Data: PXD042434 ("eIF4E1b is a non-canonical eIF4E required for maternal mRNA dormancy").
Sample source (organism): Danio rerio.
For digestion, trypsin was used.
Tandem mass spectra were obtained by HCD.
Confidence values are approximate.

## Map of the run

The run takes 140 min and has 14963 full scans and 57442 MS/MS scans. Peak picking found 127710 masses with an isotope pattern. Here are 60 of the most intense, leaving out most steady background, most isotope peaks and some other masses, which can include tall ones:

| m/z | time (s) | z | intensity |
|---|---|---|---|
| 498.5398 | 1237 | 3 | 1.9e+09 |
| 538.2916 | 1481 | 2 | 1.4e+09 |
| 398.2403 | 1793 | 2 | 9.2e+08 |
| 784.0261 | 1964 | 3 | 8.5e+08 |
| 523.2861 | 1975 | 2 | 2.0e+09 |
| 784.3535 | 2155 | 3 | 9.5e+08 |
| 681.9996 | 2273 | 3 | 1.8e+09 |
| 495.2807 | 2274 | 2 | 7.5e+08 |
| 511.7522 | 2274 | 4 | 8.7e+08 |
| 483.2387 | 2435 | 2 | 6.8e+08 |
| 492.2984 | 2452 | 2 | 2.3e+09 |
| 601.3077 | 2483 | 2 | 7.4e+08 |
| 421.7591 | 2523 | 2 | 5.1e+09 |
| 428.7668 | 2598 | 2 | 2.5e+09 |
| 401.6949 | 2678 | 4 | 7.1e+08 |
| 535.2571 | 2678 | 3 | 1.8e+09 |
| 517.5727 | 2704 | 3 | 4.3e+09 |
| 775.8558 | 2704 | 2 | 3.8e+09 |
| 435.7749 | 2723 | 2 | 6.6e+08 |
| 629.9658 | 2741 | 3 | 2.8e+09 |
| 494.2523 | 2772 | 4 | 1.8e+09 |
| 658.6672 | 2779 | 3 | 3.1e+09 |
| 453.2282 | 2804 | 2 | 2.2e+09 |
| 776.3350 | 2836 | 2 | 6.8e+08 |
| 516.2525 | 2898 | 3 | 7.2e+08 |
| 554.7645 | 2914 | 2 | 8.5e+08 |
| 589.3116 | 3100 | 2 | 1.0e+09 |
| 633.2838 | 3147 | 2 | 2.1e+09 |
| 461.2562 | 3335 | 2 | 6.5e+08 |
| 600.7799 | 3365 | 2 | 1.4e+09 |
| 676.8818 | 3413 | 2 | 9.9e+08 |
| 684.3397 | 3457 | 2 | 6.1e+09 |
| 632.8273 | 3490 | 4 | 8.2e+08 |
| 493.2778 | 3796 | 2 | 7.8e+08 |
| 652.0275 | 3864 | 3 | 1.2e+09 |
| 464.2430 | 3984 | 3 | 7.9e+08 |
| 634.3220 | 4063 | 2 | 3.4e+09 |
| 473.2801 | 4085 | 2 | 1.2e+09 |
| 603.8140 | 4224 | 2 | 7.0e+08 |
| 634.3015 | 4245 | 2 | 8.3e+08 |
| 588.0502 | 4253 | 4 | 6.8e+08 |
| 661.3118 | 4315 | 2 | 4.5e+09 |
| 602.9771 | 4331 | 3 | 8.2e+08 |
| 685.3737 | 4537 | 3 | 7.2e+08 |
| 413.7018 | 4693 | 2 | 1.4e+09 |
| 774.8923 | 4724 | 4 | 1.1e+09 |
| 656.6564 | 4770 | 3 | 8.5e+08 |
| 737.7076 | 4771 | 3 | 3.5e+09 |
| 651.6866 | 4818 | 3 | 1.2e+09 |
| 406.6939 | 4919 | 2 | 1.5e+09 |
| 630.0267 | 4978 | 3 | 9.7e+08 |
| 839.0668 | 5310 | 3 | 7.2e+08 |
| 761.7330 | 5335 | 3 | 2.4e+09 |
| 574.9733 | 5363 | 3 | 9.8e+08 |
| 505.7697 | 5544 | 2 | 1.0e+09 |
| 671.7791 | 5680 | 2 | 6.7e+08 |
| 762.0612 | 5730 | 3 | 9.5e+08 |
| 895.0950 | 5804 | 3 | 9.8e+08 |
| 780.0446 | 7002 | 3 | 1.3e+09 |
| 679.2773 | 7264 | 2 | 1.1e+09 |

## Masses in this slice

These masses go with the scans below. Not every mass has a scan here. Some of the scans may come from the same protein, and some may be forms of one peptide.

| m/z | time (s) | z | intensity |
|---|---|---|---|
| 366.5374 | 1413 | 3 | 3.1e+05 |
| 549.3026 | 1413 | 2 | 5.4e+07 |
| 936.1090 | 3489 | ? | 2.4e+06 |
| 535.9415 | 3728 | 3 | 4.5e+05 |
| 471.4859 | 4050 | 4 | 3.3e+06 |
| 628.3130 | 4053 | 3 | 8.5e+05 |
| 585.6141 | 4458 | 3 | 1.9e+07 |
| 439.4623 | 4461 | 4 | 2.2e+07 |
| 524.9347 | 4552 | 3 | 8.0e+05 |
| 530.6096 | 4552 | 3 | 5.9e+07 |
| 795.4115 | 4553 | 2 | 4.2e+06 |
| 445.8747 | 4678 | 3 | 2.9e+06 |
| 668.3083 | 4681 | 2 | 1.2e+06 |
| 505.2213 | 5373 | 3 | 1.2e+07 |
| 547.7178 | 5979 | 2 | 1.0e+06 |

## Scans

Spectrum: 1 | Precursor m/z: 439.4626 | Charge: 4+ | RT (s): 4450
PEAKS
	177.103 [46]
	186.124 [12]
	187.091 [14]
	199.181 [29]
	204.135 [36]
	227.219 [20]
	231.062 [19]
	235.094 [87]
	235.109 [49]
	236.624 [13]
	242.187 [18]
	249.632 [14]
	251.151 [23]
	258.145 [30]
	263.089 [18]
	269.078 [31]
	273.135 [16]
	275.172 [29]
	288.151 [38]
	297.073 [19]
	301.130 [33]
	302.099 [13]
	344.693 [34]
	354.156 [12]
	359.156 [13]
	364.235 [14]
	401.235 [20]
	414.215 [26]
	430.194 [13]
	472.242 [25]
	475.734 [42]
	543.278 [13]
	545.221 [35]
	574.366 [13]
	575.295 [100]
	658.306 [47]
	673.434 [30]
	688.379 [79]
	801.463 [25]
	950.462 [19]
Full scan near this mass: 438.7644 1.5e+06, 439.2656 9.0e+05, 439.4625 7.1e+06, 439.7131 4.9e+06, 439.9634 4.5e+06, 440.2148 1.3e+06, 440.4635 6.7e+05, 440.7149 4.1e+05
Ions assigned:
| m/z | ion |
|---|---|
| 186.124 | y(2)-H2O |
| 204.135 | y(2) |
| 231.062 | internal DD |
| 235.094 | internal C[+45.9877]I-CO |
| 235.109 | internal YA |
| 236.624 | b(4)++ |
| 242.187 | b(2) |
| 251.151 | internal IH |
| 258.145 | y(3)-NH3 |
| 263.089 | internal C[+45.9877]I |
| 269.078 | internal FC[+45.9877]-CO |
| 273.135 | internal HY-CO |
| 275.172 | y(3) |
| 288.151 | y(5)++ |
| 297.073 | internal FC[+45.9877] |
| 301.130 | internal HY |
| 302.099 | internal DDA |
| 344.693 | y(6)++ |
| 359.156 | internal KDD |
| 364.235 | internal IIH |
| 401.235 | y(7)++ |
| 414.215 | internal IHY |
| 430.194 | internal KDDA |
| 472.242 | b(4) |
| 475.734 | y(8)++ |
| 543.278 | b(5) |
| 575.295 | y(5) |
| 658.306 | b(6) |
| 688.379 | y(6) |
| 801.463 | y(7) |
| 950.462 | y(8) |
Candidates:
#1 LKDDADFC[+45.9877]IIHYAGK, probability 90%
Source protein: Myosin-9a isoform X1 (myh9a, A0A8M2BD16)

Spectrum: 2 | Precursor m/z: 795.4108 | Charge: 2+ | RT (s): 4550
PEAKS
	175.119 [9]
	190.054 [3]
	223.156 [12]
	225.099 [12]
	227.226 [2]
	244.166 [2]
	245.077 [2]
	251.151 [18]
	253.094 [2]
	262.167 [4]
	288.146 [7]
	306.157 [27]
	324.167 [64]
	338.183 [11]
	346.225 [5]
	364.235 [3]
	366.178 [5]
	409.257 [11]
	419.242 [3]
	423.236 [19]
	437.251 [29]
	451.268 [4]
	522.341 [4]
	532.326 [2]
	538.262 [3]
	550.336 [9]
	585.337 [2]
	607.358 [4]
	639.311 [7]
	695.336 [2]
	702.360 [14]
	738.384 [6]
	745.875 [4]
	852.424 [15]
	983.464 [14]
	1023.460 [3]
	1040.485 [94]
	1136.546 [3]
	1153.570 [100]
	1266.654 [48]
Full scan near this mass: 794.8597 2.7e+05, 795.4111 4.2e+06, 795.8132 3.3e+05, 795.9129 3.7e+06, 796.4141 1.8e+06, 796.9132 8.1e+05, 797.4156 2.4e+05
Ions assigned:
| m/z | ion |
|---|---|
| 175.119 | y(1) |
| 223.156 | internal HL-CO |
| 225.099 | internal SH |
| 251.151 | internal HL |
| 306.157 | b(3)-H2O |
| 324.167 | b(3) |
| 338.183 | internal SHL |
| 364.235 | internal HLL |
| 409.257 | a(4) |
| 419.242 | b(4)-H2O |
| 423.236 | y(3) |
| 437.251 | b(4) |
| 451.268 | internal SHLL |
| 522.341 | a(5) |
| 532.326 | b(5)-H2O |
| 538.262 | y(4) |
| 550.336 | b(5) |
| 607.358 | b(6) |
| 639.311 | y(5) |
| 702.360 | y(12)++ |
| 745.875 | y(13)++ |
| 983.464 | y(8) |
| 1023.460 | y(9)-NH3 |
| 1040.485 | y(9) |
| 1136.546 | y(10)-NH3 |
| 1153.570 | y(10) |
| 1266.654 | y(11) |
Candidates:
#1 VSHLLGMNVTDFTR, probability 99%
Source protein: Myosin-9a isoform X1 (myh9a, A0A8M2BD16)

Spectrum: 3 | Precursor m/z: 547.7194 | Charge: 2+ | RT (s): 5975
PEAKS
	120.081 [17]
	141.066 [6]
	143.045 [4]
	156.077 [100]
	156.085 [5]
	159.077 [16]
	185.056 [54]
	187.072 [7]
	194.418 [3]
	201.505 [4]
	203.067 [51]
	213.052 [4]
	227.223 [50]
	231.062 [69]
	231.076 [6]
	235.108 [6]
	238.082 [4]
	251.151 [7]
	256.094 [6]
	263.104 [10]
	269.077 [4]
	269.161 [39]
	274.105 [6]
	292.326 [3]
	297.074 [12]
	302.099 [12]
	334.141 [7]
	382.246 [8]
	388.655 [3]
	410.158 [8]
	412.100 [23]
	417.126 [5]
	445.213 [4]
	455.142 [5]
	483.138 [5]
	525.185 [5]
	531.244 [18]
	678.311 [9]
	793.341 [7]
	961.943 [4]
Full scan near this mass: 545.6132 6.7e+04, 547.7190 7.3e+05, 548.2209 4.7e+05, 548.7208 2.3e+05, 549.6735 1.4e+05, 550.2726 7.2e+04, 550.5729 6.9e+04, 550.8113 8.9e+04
Ions assigned:
| m/z | ion |
|---|---|
| 120.081 | Imm-F |
| 156.077 | y(1) |
| 159.077 | internal DA-CO |
| 187.072 | internal DA |
| 203.067 | a(2) |
| 213.052 | b(2)-H2O |
| 231.062 | b(2) |
| 235.108 | internal DF-CO |
| 251.151 | y(2)-H2O |
| 263.104 | internal DF |
| 269.077 | internal FC[+45.9877]-CO |
| 269.161 | y(2) |
| 274.105 | a(3) |
| 297.074 | internal FC[+45.9877] |
| 302.099 | b(3) |
| 334.141 | internal ADF |
| 382.246 | y(3) |
| 410.158 | internal FC[+45.9877]I |
| 412.100 | internal DFC[+45.9877] |
| 417.126 | b(4) |
| 483.138 | internal ADFC[+45.9877] |
| 525.185 | internal DFC[+45.9877]I |
| 531.244 | y(4) |
| 678.311 | y(5) |
| 793.341 | y(6) |
Candidates:
#1 DDADFC[+45.9877]IIH, probability 90%
Source protein: Myosin-9a isoform X1 (myh9a, A0A8M2BD16)

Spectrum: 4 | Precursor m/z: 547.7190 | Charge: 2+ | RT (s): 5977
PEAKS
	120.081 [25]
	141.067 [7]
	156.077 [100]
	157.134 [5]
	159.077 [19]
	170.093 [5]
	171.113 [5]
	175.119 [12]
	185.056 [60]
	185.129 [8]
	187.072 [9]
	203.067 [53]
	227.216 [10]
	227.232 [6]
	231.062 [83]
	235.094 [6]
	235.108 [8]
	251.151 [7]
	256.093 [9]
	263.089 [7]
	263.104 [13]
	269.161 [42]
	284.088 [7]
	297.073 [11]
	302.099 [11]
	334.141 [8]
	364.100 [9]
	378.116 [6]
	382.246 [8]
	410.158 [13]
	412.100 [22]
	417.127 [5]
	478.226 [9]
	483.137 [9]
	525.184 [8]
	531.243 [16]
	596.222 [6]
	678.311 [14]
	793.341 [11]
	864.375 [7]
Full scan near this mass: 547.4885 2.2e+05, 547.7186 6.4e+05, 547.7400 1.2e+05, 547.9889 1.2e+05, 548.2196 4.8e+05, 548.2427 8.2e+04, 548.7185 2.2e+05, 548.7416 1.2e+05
Same precursor as scan 3 and at about the same time. Recurring here: that scan's b(3), b(4), y(1), y(2), y(3), y(4), y(5) and y(6).
Ions assigned:
| m/z | ion |
|---|---|
| 120.081 | Imm-F |
| 156.077 | y(1) |
| 159.077 | internal DA-CO |
| 187.072 | internal DA |
| 203.067 | a(2) |
| 231.062 | b(2) |
| 235.094 | internal C[+45.9877]I-CO |
| 235.108 | internal DF-CO |
| 251.151 | y(2)-H2O |
| 263.089 | internal C[+45.9877]I |
| 263.104 | internal DF |
| 269.161 | y(2) |
| 284.088 | b(3)-H2O |
| 297.073 | internal FC[+45.9877] |
| 302.099 | b(3) |
| 334.141 | internal ADF |
| 382.246 | y(3) |
| 410.158 | internal FC[+45.9877]I |
| 412.100 | internal DFC[+45.9877] |
| 417.127 | b(4) |
| 483.137 | internal ADFC[+45.9877] |
| 525.184 | internal DFC[+45.9877]I |
| 531.243 | y(4) |
| 678.311 | y(5) |
| 793.341 | y(6) |
| 864.375 | y(7) |
Candidates:
#1 DDADFC[+45.9877]IIH, probability 90%
Source protein: Myosin-9a isoform X1 (myh9a, A0A8M2BD16)

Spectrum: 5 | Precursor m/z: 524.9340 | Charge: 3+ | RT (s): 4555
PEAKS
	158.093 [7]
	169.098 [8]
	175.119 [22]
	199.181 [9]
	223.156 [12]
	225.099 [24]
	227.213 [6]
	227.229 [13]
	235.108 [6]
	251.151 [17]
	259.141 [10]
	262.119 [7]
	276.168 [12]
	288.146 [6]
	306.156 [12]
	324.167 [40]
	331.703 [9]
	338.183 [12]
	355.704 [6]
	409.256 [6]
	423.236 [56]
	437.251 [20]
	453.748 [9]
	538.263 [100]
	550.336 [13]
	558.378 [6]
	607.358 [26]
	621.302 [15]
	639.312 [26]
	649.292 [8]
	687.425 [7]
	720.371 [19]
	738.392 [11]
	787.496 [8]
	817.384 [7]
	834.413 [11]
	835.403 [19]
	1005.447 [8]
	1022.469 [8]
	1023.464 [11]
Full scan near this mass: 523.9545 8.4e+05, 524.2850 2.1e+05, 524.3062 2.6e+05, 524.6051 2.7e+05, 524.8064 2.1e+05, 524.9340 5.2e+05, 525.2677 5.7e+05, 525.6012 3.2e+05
Against scan 2, this peptide measures about 17.03 Da lighter. Recurring here: scan 2's b(3), b(4), b(5), b(6), y(1), y(3), y(4) and y(5). Shifted by that mass: that scan's y(9) to 1023.464.
Ions assigned:
| m/z | ion |
|---|---|
| 158.093 | y(1)-NH3 |
| 169.098 | b(2)-H2O |
| 175.119 | y(1) |
| 223.156 | internal HL-CO |
| 225.099 | internal SH |
| 251.151 | internal HL |
| 259.141 | y(2)-NH3 |
| 276.168 | y(2) |
| 306.156 | b(3)-H2O |
| 324.167 | b(3) |
| 338.183 | internal SHL |
| 409.256 | a(4) |
| 423.236 | y(3) |
| 437.251 | b(4) |
| 538.263 | y(4) |
| 550.336 | b(5) |
| 607.358 | b(6) |
| 621.302 | y(5)-H2O |
| 639.312 | y(5) |
| 720.371 | y(6)-H2O |
| 738.392 | b(7) |
| 817.384 | y(7)-H2O |
| 1005.447 | y(9)-H2O |
| 1023.464 | y(9) |
Candidates:
#1 VSHLLGMN[Ammonia-loss]VTDFTR, probability 75%
Source protein: Myosin-9a isoform X1 (myh9a, A0A8M2BD16), if the peptide is right

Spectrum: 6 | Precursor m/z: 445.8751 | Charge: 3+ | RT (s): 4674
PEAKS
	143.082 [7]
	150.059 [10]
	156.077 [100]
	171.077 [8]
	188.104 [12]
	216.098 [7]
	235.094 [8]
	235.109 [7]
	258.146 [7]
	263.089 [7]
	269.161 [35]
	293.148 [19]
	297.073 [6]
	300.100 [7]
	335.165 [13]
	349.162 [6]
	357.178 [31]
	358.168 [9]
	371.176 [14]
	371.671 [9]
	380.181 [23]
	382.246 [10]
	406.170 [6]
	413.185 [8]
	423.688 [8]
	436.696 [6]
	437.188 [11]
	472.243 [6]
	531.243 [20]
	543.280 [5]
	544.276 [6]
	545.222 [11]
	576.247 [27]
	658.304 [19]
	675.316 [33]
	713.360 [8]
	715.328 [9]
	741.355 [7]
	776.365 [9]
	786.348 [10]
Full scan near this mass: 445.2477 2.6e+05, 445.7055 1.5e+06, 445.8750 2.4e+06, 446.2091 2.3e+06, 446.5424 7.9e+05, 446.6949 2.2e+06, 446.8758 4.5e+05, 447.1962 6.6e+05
Against scan 3, the neutral mass is about 241.18 Da heavier. Shared peaks include that scan's y(1), y(2), y(3) and y(4). Shifted by that mass: that scan's b(2) to 472.243 (b(4) here), b(3) to 543.280 (b(5) here), b(4) to 658.304 (b(6) here).
Ions assigned:
| m/z | ion |
|---|---|
| 156.077 | y(1) |
| 269.161 | y(2) |
| 382.246 | y(3) |
| 423.688 | y(7)-H2O++ |
| 472.243 | b(4) |
| 531.243 | y(4) |
| 543.280 | b(5) |
| 658.304 | b(6) |
Candidates:
#1 LKDDADFC[+45.9877]IIH, probability 90%
Source protein: Myosin-9a isoform X1 (myh9a, A0A8M2BD16)

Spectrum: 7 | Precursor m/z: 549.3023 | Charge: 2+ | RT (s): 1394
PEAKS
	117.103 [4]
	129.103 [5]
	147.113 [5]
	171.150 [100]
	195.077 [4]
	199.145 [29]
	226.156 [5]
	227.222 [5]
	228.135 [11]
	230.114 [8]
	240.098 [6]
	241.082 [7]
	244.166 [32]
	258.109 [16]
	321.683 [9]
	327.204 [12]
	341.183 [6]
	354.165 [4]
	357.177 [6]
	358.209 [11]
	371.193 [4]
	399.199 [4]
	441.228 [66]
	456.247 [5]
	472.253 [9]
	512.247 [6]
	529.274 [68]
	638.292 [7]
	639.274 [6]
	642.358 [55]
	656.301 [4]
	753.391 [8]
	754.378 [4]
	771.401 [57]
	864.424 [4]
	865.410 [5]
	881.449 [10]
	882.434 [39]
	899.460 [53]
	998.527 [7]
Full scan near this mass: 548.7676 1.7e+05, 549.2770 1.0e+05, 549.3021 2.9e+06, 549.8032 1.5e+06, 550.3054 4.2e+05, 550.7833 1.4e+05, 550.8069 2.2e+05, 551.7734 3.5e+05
Ions assigned:
| m/z | ion |
|---|---|
| 129.103 | y(1)-H2O |
| 147.113 | y(1) |
| 171.150 | a(2) |
| 199.145 | b(2) |
| 226.156 | y(2)-H2O |
| 228.135 | internal VQ |
| 230.114 | internal QE-CO |
| 240.098 | internal QE-H2O |
| 244.166 | y(2) |
| 258.109 | internal QE |
| 321.683 | y(6)++ |
| 327.204 | b(3) |
| 341.183 | y(3)-NH3 |
| 357.177 | internal VQE |
| 358.209 | y(3) |
| 371.193 | internal QEL |
| 399.199 | internal LGNN |
| 441.228 | y(8)-H2O++ |
| 456.247 | b(4) |
| 472.253 | y(4) |
| 512.247 | y(5)-NH3 |
| 529.274 | y(5) |
| 642.358 | y(6) |
| 753.391 | y(7)-H2O |
| 754.378 | y(7)-NH3 |
| 771.401 | y(7) |
| 881.449 | y(8)-H2O |
| 882.434 | y(8)-NH3 |
| 899.460 | y(8) |
| 998.527 | y(9) |
Candidates:
#1 VVQELGNNPK, probability 99%
Source protein: Myosin-9a isoform X1 (myh9a, A0A8M2BD16)

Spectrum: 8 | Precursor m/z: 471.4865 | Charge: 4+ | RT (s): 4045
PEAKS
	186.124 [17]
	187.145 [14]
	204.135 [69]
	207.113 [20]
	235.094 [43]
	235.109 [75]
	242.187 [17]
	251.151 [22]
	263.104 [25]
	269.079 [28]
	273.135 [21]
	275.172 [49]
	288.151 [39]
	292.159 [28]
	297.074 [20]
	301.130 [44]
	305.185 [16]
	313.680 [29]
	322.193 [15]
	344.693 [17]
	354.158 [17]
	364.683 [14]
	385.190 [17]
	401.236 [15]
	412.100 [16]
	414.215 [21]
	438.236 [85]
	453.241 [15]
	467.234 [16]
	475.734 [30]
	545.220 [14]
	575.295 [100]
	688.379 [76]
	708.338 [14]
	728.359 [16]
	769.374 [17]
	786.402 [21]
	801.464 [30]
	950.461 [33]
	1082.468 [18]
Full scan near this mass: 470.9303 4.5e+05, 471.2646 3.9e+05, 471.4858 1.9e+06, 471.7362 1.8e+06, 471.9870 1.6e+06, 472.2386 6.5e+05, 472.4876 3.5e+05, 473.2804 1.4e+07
Compared with scan 1, the neutral mass is about 128.10 Da heavier. The peaks in common include scan 1's y(5), y(5)++, y(6), y(6)++, y(7), y(7)++, y(8) and y(8)++. Moved by the same mass: scan 1's b(6) to 786.402 (b(7) here).
Ions assigned:
| m/z | ion |
|---|---|
| 186.124 | y(2)-H2O |
| 204.135 | y(2) |
| 207.113 | internal YA-CO |
| 235.109 | internal YA |
| 242.187 | b(2) |
| 251.151 | internal IH |
| 263.104 | internal DF |
| 269.079 | internal FC[+45.9877]-CO |
| 273.135 | internal HY-CO |
| 275.172 | y(3) |
| 288.151 | y(5)++ |
| 292.159 | b(5)-NH3++ |
| 297.074 | internal FC[+45.9877] |
| 301.130 | internal HY |
| 344.693 | y(6)++ |
| 385.190 | b(7)-NH3++ |
| 401.236 | y(7)++ |
| 412.100 | internal DFC[+45.9877] |
| 414.215 | internal IHY |
| 438.236 | y(4) |
| 467.234 | b(8)++ |
| 475.734 | y(8)++ |
| 575.295 | y(5) |
| 688.379 | y(6) |
| 769.374 | b(7)-NH3 |
| 786.402 | b(7) |
| 801.464 | y(7) |
| 950.461 | y(8) |
| 1082.468 | b(9) |
Candidates:
#1 KLKDDADFC[+45.9877]IIHYAGK, probability 90%
Source protein: Myosin-9a isoform X1 (myh9a, A0A8M2BD16)

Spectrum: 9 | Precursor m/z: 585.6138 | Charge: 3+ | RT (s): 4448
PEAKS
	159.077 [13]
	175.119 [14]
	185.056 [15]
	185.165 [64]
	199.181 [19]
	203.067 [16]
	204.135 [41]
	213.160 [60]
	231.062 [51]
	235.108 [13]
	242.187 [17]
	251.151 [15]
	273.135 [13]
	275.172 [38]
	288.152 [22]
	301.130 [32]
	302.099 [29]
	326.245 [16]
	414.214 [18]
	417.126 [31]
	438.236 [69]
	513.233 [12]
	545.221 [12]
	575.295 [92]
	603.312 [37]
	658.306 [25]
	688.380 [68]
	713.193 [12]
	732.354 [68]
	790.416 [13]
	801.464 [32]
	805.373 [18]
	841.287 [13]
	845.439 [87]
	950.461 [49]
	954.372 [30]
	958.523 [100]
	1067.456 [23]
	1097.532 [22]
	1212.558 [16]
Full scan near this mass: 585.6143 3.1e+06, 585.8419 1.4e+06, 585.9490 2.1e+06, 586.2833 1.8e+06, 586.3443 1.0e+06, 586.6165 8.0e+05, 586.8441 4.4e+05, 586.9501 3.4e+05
Same neutral mass as scan 1, at another charge and at about the same time. Recurring here: that scan's b(6), y(2), y(3), y(5), y(5)++, y(6), y(7) and y(8).
Ions assigned:
| m/z | ion |
|---|---|
| 203.067 | internal DD-CO |
| 204.135 | y(2) |
| 231.062 | internal DD |
| 235.108 | internal YA |
| 242.187 | b(2) |
| 251.151 | internal IH |
| 273.135 | internal HY-CO |
| 275.172 | y(3) |
| 288.152 | y(5)++ |
| 301.130 | internal HY |
| 302.099 | internal DDA |
| 414.214 | internal IHY |
| 417.126 | internal DDAD |
| 438.236 | y(4) |
| 513.233 | internal C[+45.9877]IIH |
| 575.295 | y(5) |
| 658.306 | b(6) |
| 688.380 | y(6) |
| 801.464 | y(7) |
| 805.373 | b(7) |
| 950.461 | y(8) |
| 954.372 | b(8) |
| 1067.456 | b(9) |
| 1097.532 | y(9) |
| 1212.558 | y(10) |
Candidates:
#1 LKDDADFC[+45.9877]IIHYAGK, probability 90%
Source protein: Myosin-9a isoform X1 (myh9a, A0A8M2BD16)
Looks chimeric with: LVILEGELER [z=2] - y(1) 175.119, b(2) 213.160, b(3) 326.245, y(5) 603.312, y(6) 732.354, y(7) 845.439, y(8) 958.523

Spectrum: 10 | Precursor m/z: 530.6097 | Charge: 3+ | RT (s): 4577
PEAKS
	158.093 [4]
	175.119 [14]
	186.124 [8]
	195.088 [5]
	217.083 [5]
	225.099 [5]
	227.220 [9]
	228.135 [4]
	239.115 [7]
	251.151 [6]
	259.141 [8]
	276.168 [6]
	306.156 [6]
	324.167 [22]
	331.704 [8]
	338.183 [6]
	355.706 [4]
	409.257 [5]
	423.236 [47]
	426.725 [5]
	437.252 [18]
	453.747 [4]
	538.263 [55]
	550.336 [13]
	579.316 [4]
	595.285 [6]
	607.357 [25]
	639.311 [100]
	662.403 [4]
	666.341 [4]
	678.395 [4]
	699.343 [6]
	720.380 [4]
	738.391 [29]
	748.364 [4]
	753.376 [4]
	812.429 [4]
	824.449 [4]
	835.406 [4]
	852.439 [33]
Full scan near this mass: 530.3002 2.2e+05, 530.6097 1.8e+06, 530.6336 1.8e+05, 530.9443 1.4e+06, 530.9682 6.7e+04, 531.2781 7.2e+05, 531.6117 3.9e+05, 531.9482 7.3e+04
The same neutral mass as scan 2, at another charge and at about the same time. Shared peaks include scan 2's b(3), b(4), b(5), b(6), y(1), y(3), y(4) and y(5).
Ions assigned:
| m/z | ion |
|---|---|
| 158.093 | y(1)-NH3 |
| 175.119 | y(1) |
| 217.083 | internal TD |
| 225.099 | internal SH |
| 251.151 | internal HL |
| 259.141 | y(2)-NH3 |
| 276.168 | y(2) |
| 306.156 | b(3)-H2O |
| 324.167 | b(3) |
| 338.183 | internal SHL |
| 409.257 | a(4) |
| 423.236 | y(3) |
| 426.725 | b(8)++ |
| 437.252 | b(4) |
| 538.263 | y(4) |
| 550.336 | b(5) |
| 607.357 | b(6) |
| 639.311 | y(5) |
| 699.343 | b(13)-H2O++ |
| 824.449 | a(8) |
| 852.439 | b(8) |
Candidates:
#1 VSHLLGMNVTDFTR, probability 99%
Source protein: Myosin-9a isoform X1 (myh9a, A0A8M2BD16)

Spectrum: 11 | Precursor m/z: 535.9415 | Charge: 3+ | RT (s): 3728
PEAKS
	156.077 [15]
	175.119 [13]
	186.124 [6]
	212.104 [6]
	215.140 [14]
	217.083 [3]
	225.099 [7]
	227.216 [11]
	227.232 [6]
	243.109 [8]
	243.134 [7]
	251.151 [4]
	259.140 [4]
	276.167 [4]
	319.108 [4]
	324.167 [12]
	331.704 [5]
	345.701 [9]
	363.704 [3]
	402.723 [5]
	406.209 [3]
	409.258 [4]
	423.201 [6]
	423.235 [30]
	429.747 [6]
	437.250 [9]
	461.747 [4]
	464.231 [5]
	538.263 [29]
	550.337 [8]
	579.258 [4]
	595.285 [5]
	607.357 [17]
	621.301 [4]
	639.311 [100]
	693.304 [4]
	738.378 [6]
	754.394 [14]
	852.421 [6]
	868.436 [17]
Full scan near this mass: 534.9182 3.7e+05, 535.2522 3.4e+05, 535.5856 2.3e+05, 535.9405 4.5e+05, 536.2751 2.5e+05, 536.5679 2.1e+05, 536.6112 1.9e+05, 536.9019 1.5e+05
Relative to scan 10, this peptide measures about 16.00 Da heavier. The peaks in common include scan 10's b(4), b(5), b(6), y(1), y(2), y(3), y(4) and y(5). Shifted by that mass: scan 10's b(8) to 868.436.
Ions assigned:
| m/z | ion |
|---|---|
| 175.119 | y(1) |
| 217.083 | internal TD |
| 225.099 | internal SH |
| 251.151 | internal HL |
| 259.140 | y(2)-NH3 |
| 276.167 | y(2) |
| 319.108 | internal GM[Oxidation]N |
| 324.167 | b(3) |
| 406.209 | y(3)-NH3 |
| 409.258 | a(4) |
| 423.235 | y(3) |
| 437.250 | b(4) |
| 538.263 | y(4) |
| 550.337 | b(5) |
| 607.357 | b(6) |
| 621.301 | y(5)-H2O |
| 639.311 | y(5) |
| 738.378 | y(6) |
| 754.394 | b(7) |
| 852.421 | y(7) |
| 868.436 | b(8) |
Candidates:
#1 VSHLLGM[Oxidation]NVTDFTR, probability 99%
Source protein: Myosin-9a isoform X1 (myh9a, A0A8M2BD16)

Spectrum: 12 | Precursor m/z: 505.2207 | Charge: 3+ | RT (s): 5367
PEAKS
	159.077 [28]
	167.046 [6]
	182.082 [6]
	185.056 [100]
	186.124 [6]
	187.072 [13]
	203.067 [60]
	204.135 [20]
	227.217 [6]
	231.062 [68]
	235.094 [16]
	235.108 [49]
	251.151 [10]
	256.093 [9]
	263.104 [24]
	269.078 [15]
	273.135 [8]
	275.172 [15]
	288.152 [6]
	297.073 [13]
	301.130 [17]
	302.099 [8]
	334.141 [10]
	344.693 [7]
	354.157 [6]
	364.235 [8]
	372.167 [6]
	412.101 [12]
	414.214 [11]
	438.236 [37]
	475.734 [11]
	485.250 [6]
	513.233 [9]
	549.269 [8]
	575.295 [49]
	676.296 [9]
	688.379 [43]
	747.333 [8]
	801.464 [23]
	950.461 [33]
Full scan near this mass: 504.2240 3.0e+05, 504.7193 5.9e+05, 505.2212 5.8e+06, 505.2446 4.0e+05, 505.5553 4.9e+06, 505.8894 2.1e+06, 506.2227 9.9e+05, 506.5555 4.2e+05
Against scan 9, this peptide measures about 241.18 Da lighter. Recurring here: that scan's y(2), y(3), y(4), y(5), y(5)++, y(6), y(7) and y(8).
Ions assigned:
| m/z | ion |
|---|---|
| 159.077 | internal DA-CO |
| 186.124 | y(2)-H2O |
| 187.072 | internal DA |
| 203.067 | a(2) |
| 204.135 | y(2) |
| 231.062 | b(2) |
| 235.108 | internal YA |
| 251.151 | internal IH |
| 263.104 | internal DF |
| 269.078 | internal FC[+45.9877]-CO |
| 273.135 | internal HY-CO |
| 275.172 | y(3) |
| 288.152 | y(5)++ |
| 297.073 | internal FC[+45.9877] |
| 301.130 | internal HY |
| 302.099 | b(3) |
| 334.141 | internal ADF |
| 344.693 | y(6)++ |
| 364.235 | internal IIH |
| 372.167 | internal HYA |
| 412.101 | internal DFC[+45.9877] |
| 414.214 | internal IHY |
| 438.236 | y(4) |
| 475.734 | y(8)++ |
| 485.250 | internal IHYA |
| 513.233 | internal C[+45.9877]IIH |
| 549.269 | y(9)++ |
| 575.295 | y(5) |
| 688.379 | y(6) |
| 801.464 | y(7) |
| 950.461 | y(8) |
Candidates:
#1 DDADFC[+45.9877]IIHYAGK, probability 90%
Source protein: Myosin-9a isoform X1 (myh9a, A0A8M2BD16)

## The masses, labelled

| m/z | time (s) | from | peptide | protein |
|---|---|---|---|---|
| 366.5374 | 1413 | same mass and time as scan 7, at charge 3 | VVQELGNNPK | myh9a |
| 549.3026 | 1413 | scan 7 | VVQELGNNPK | myh9a |
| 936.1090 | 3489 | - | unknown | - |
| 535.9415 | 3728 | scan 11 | VSHLLGM[Oxidation]NVTDFTR | myh9a |
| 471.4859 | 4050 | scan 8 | KLKDDADFC[+45.9877]IIHYAGK | myh9a |
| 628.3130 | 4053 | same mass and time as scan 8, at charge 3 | KLKDDADFC[+45.9877]IIHYAGK | myh9a |
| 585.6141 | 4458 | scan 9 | LKDDADFC[+45.9877]IIHYAGK | myh9a |
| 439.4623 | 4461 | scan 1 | LKDDADFC[+45.9877]IIHYAGK | myh9a |
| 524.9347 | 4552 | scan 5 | VSHLLGMN[Ammonia-loss]VTDFTR (uncertain) | myh9a, if the peptide is right |
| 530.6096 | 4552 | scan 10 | VSHLLGMNVTDFTR | myh9a |
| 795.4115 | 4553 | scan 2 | VSHLLGMNVTDFTR | myh9a |
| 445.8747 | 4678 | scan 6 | LKDDADFC[+45.9877]IIH | myh9a |
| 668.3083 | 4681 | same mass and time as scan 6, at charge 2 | LKDDADFC[+45.9877]IIH | myh9a |
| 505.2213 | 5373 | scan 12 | DDADFC[+45.9877]IIHYAGK | myh9a |
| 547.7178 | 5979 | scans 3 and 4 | DDADFC[+45.9877]IIH | myh9a |

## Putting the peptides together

- Scans 1, 2, 3, 4, 6, 7, 8, 9, 10, 11 and 12: 7 peptides of Myosin-9a isoform X1 (myh9a, A0A8M2BD16). These scans cover residues 379-392, 551-560 and 566-581 of its 1961 residues. Scan 5 may belong here too.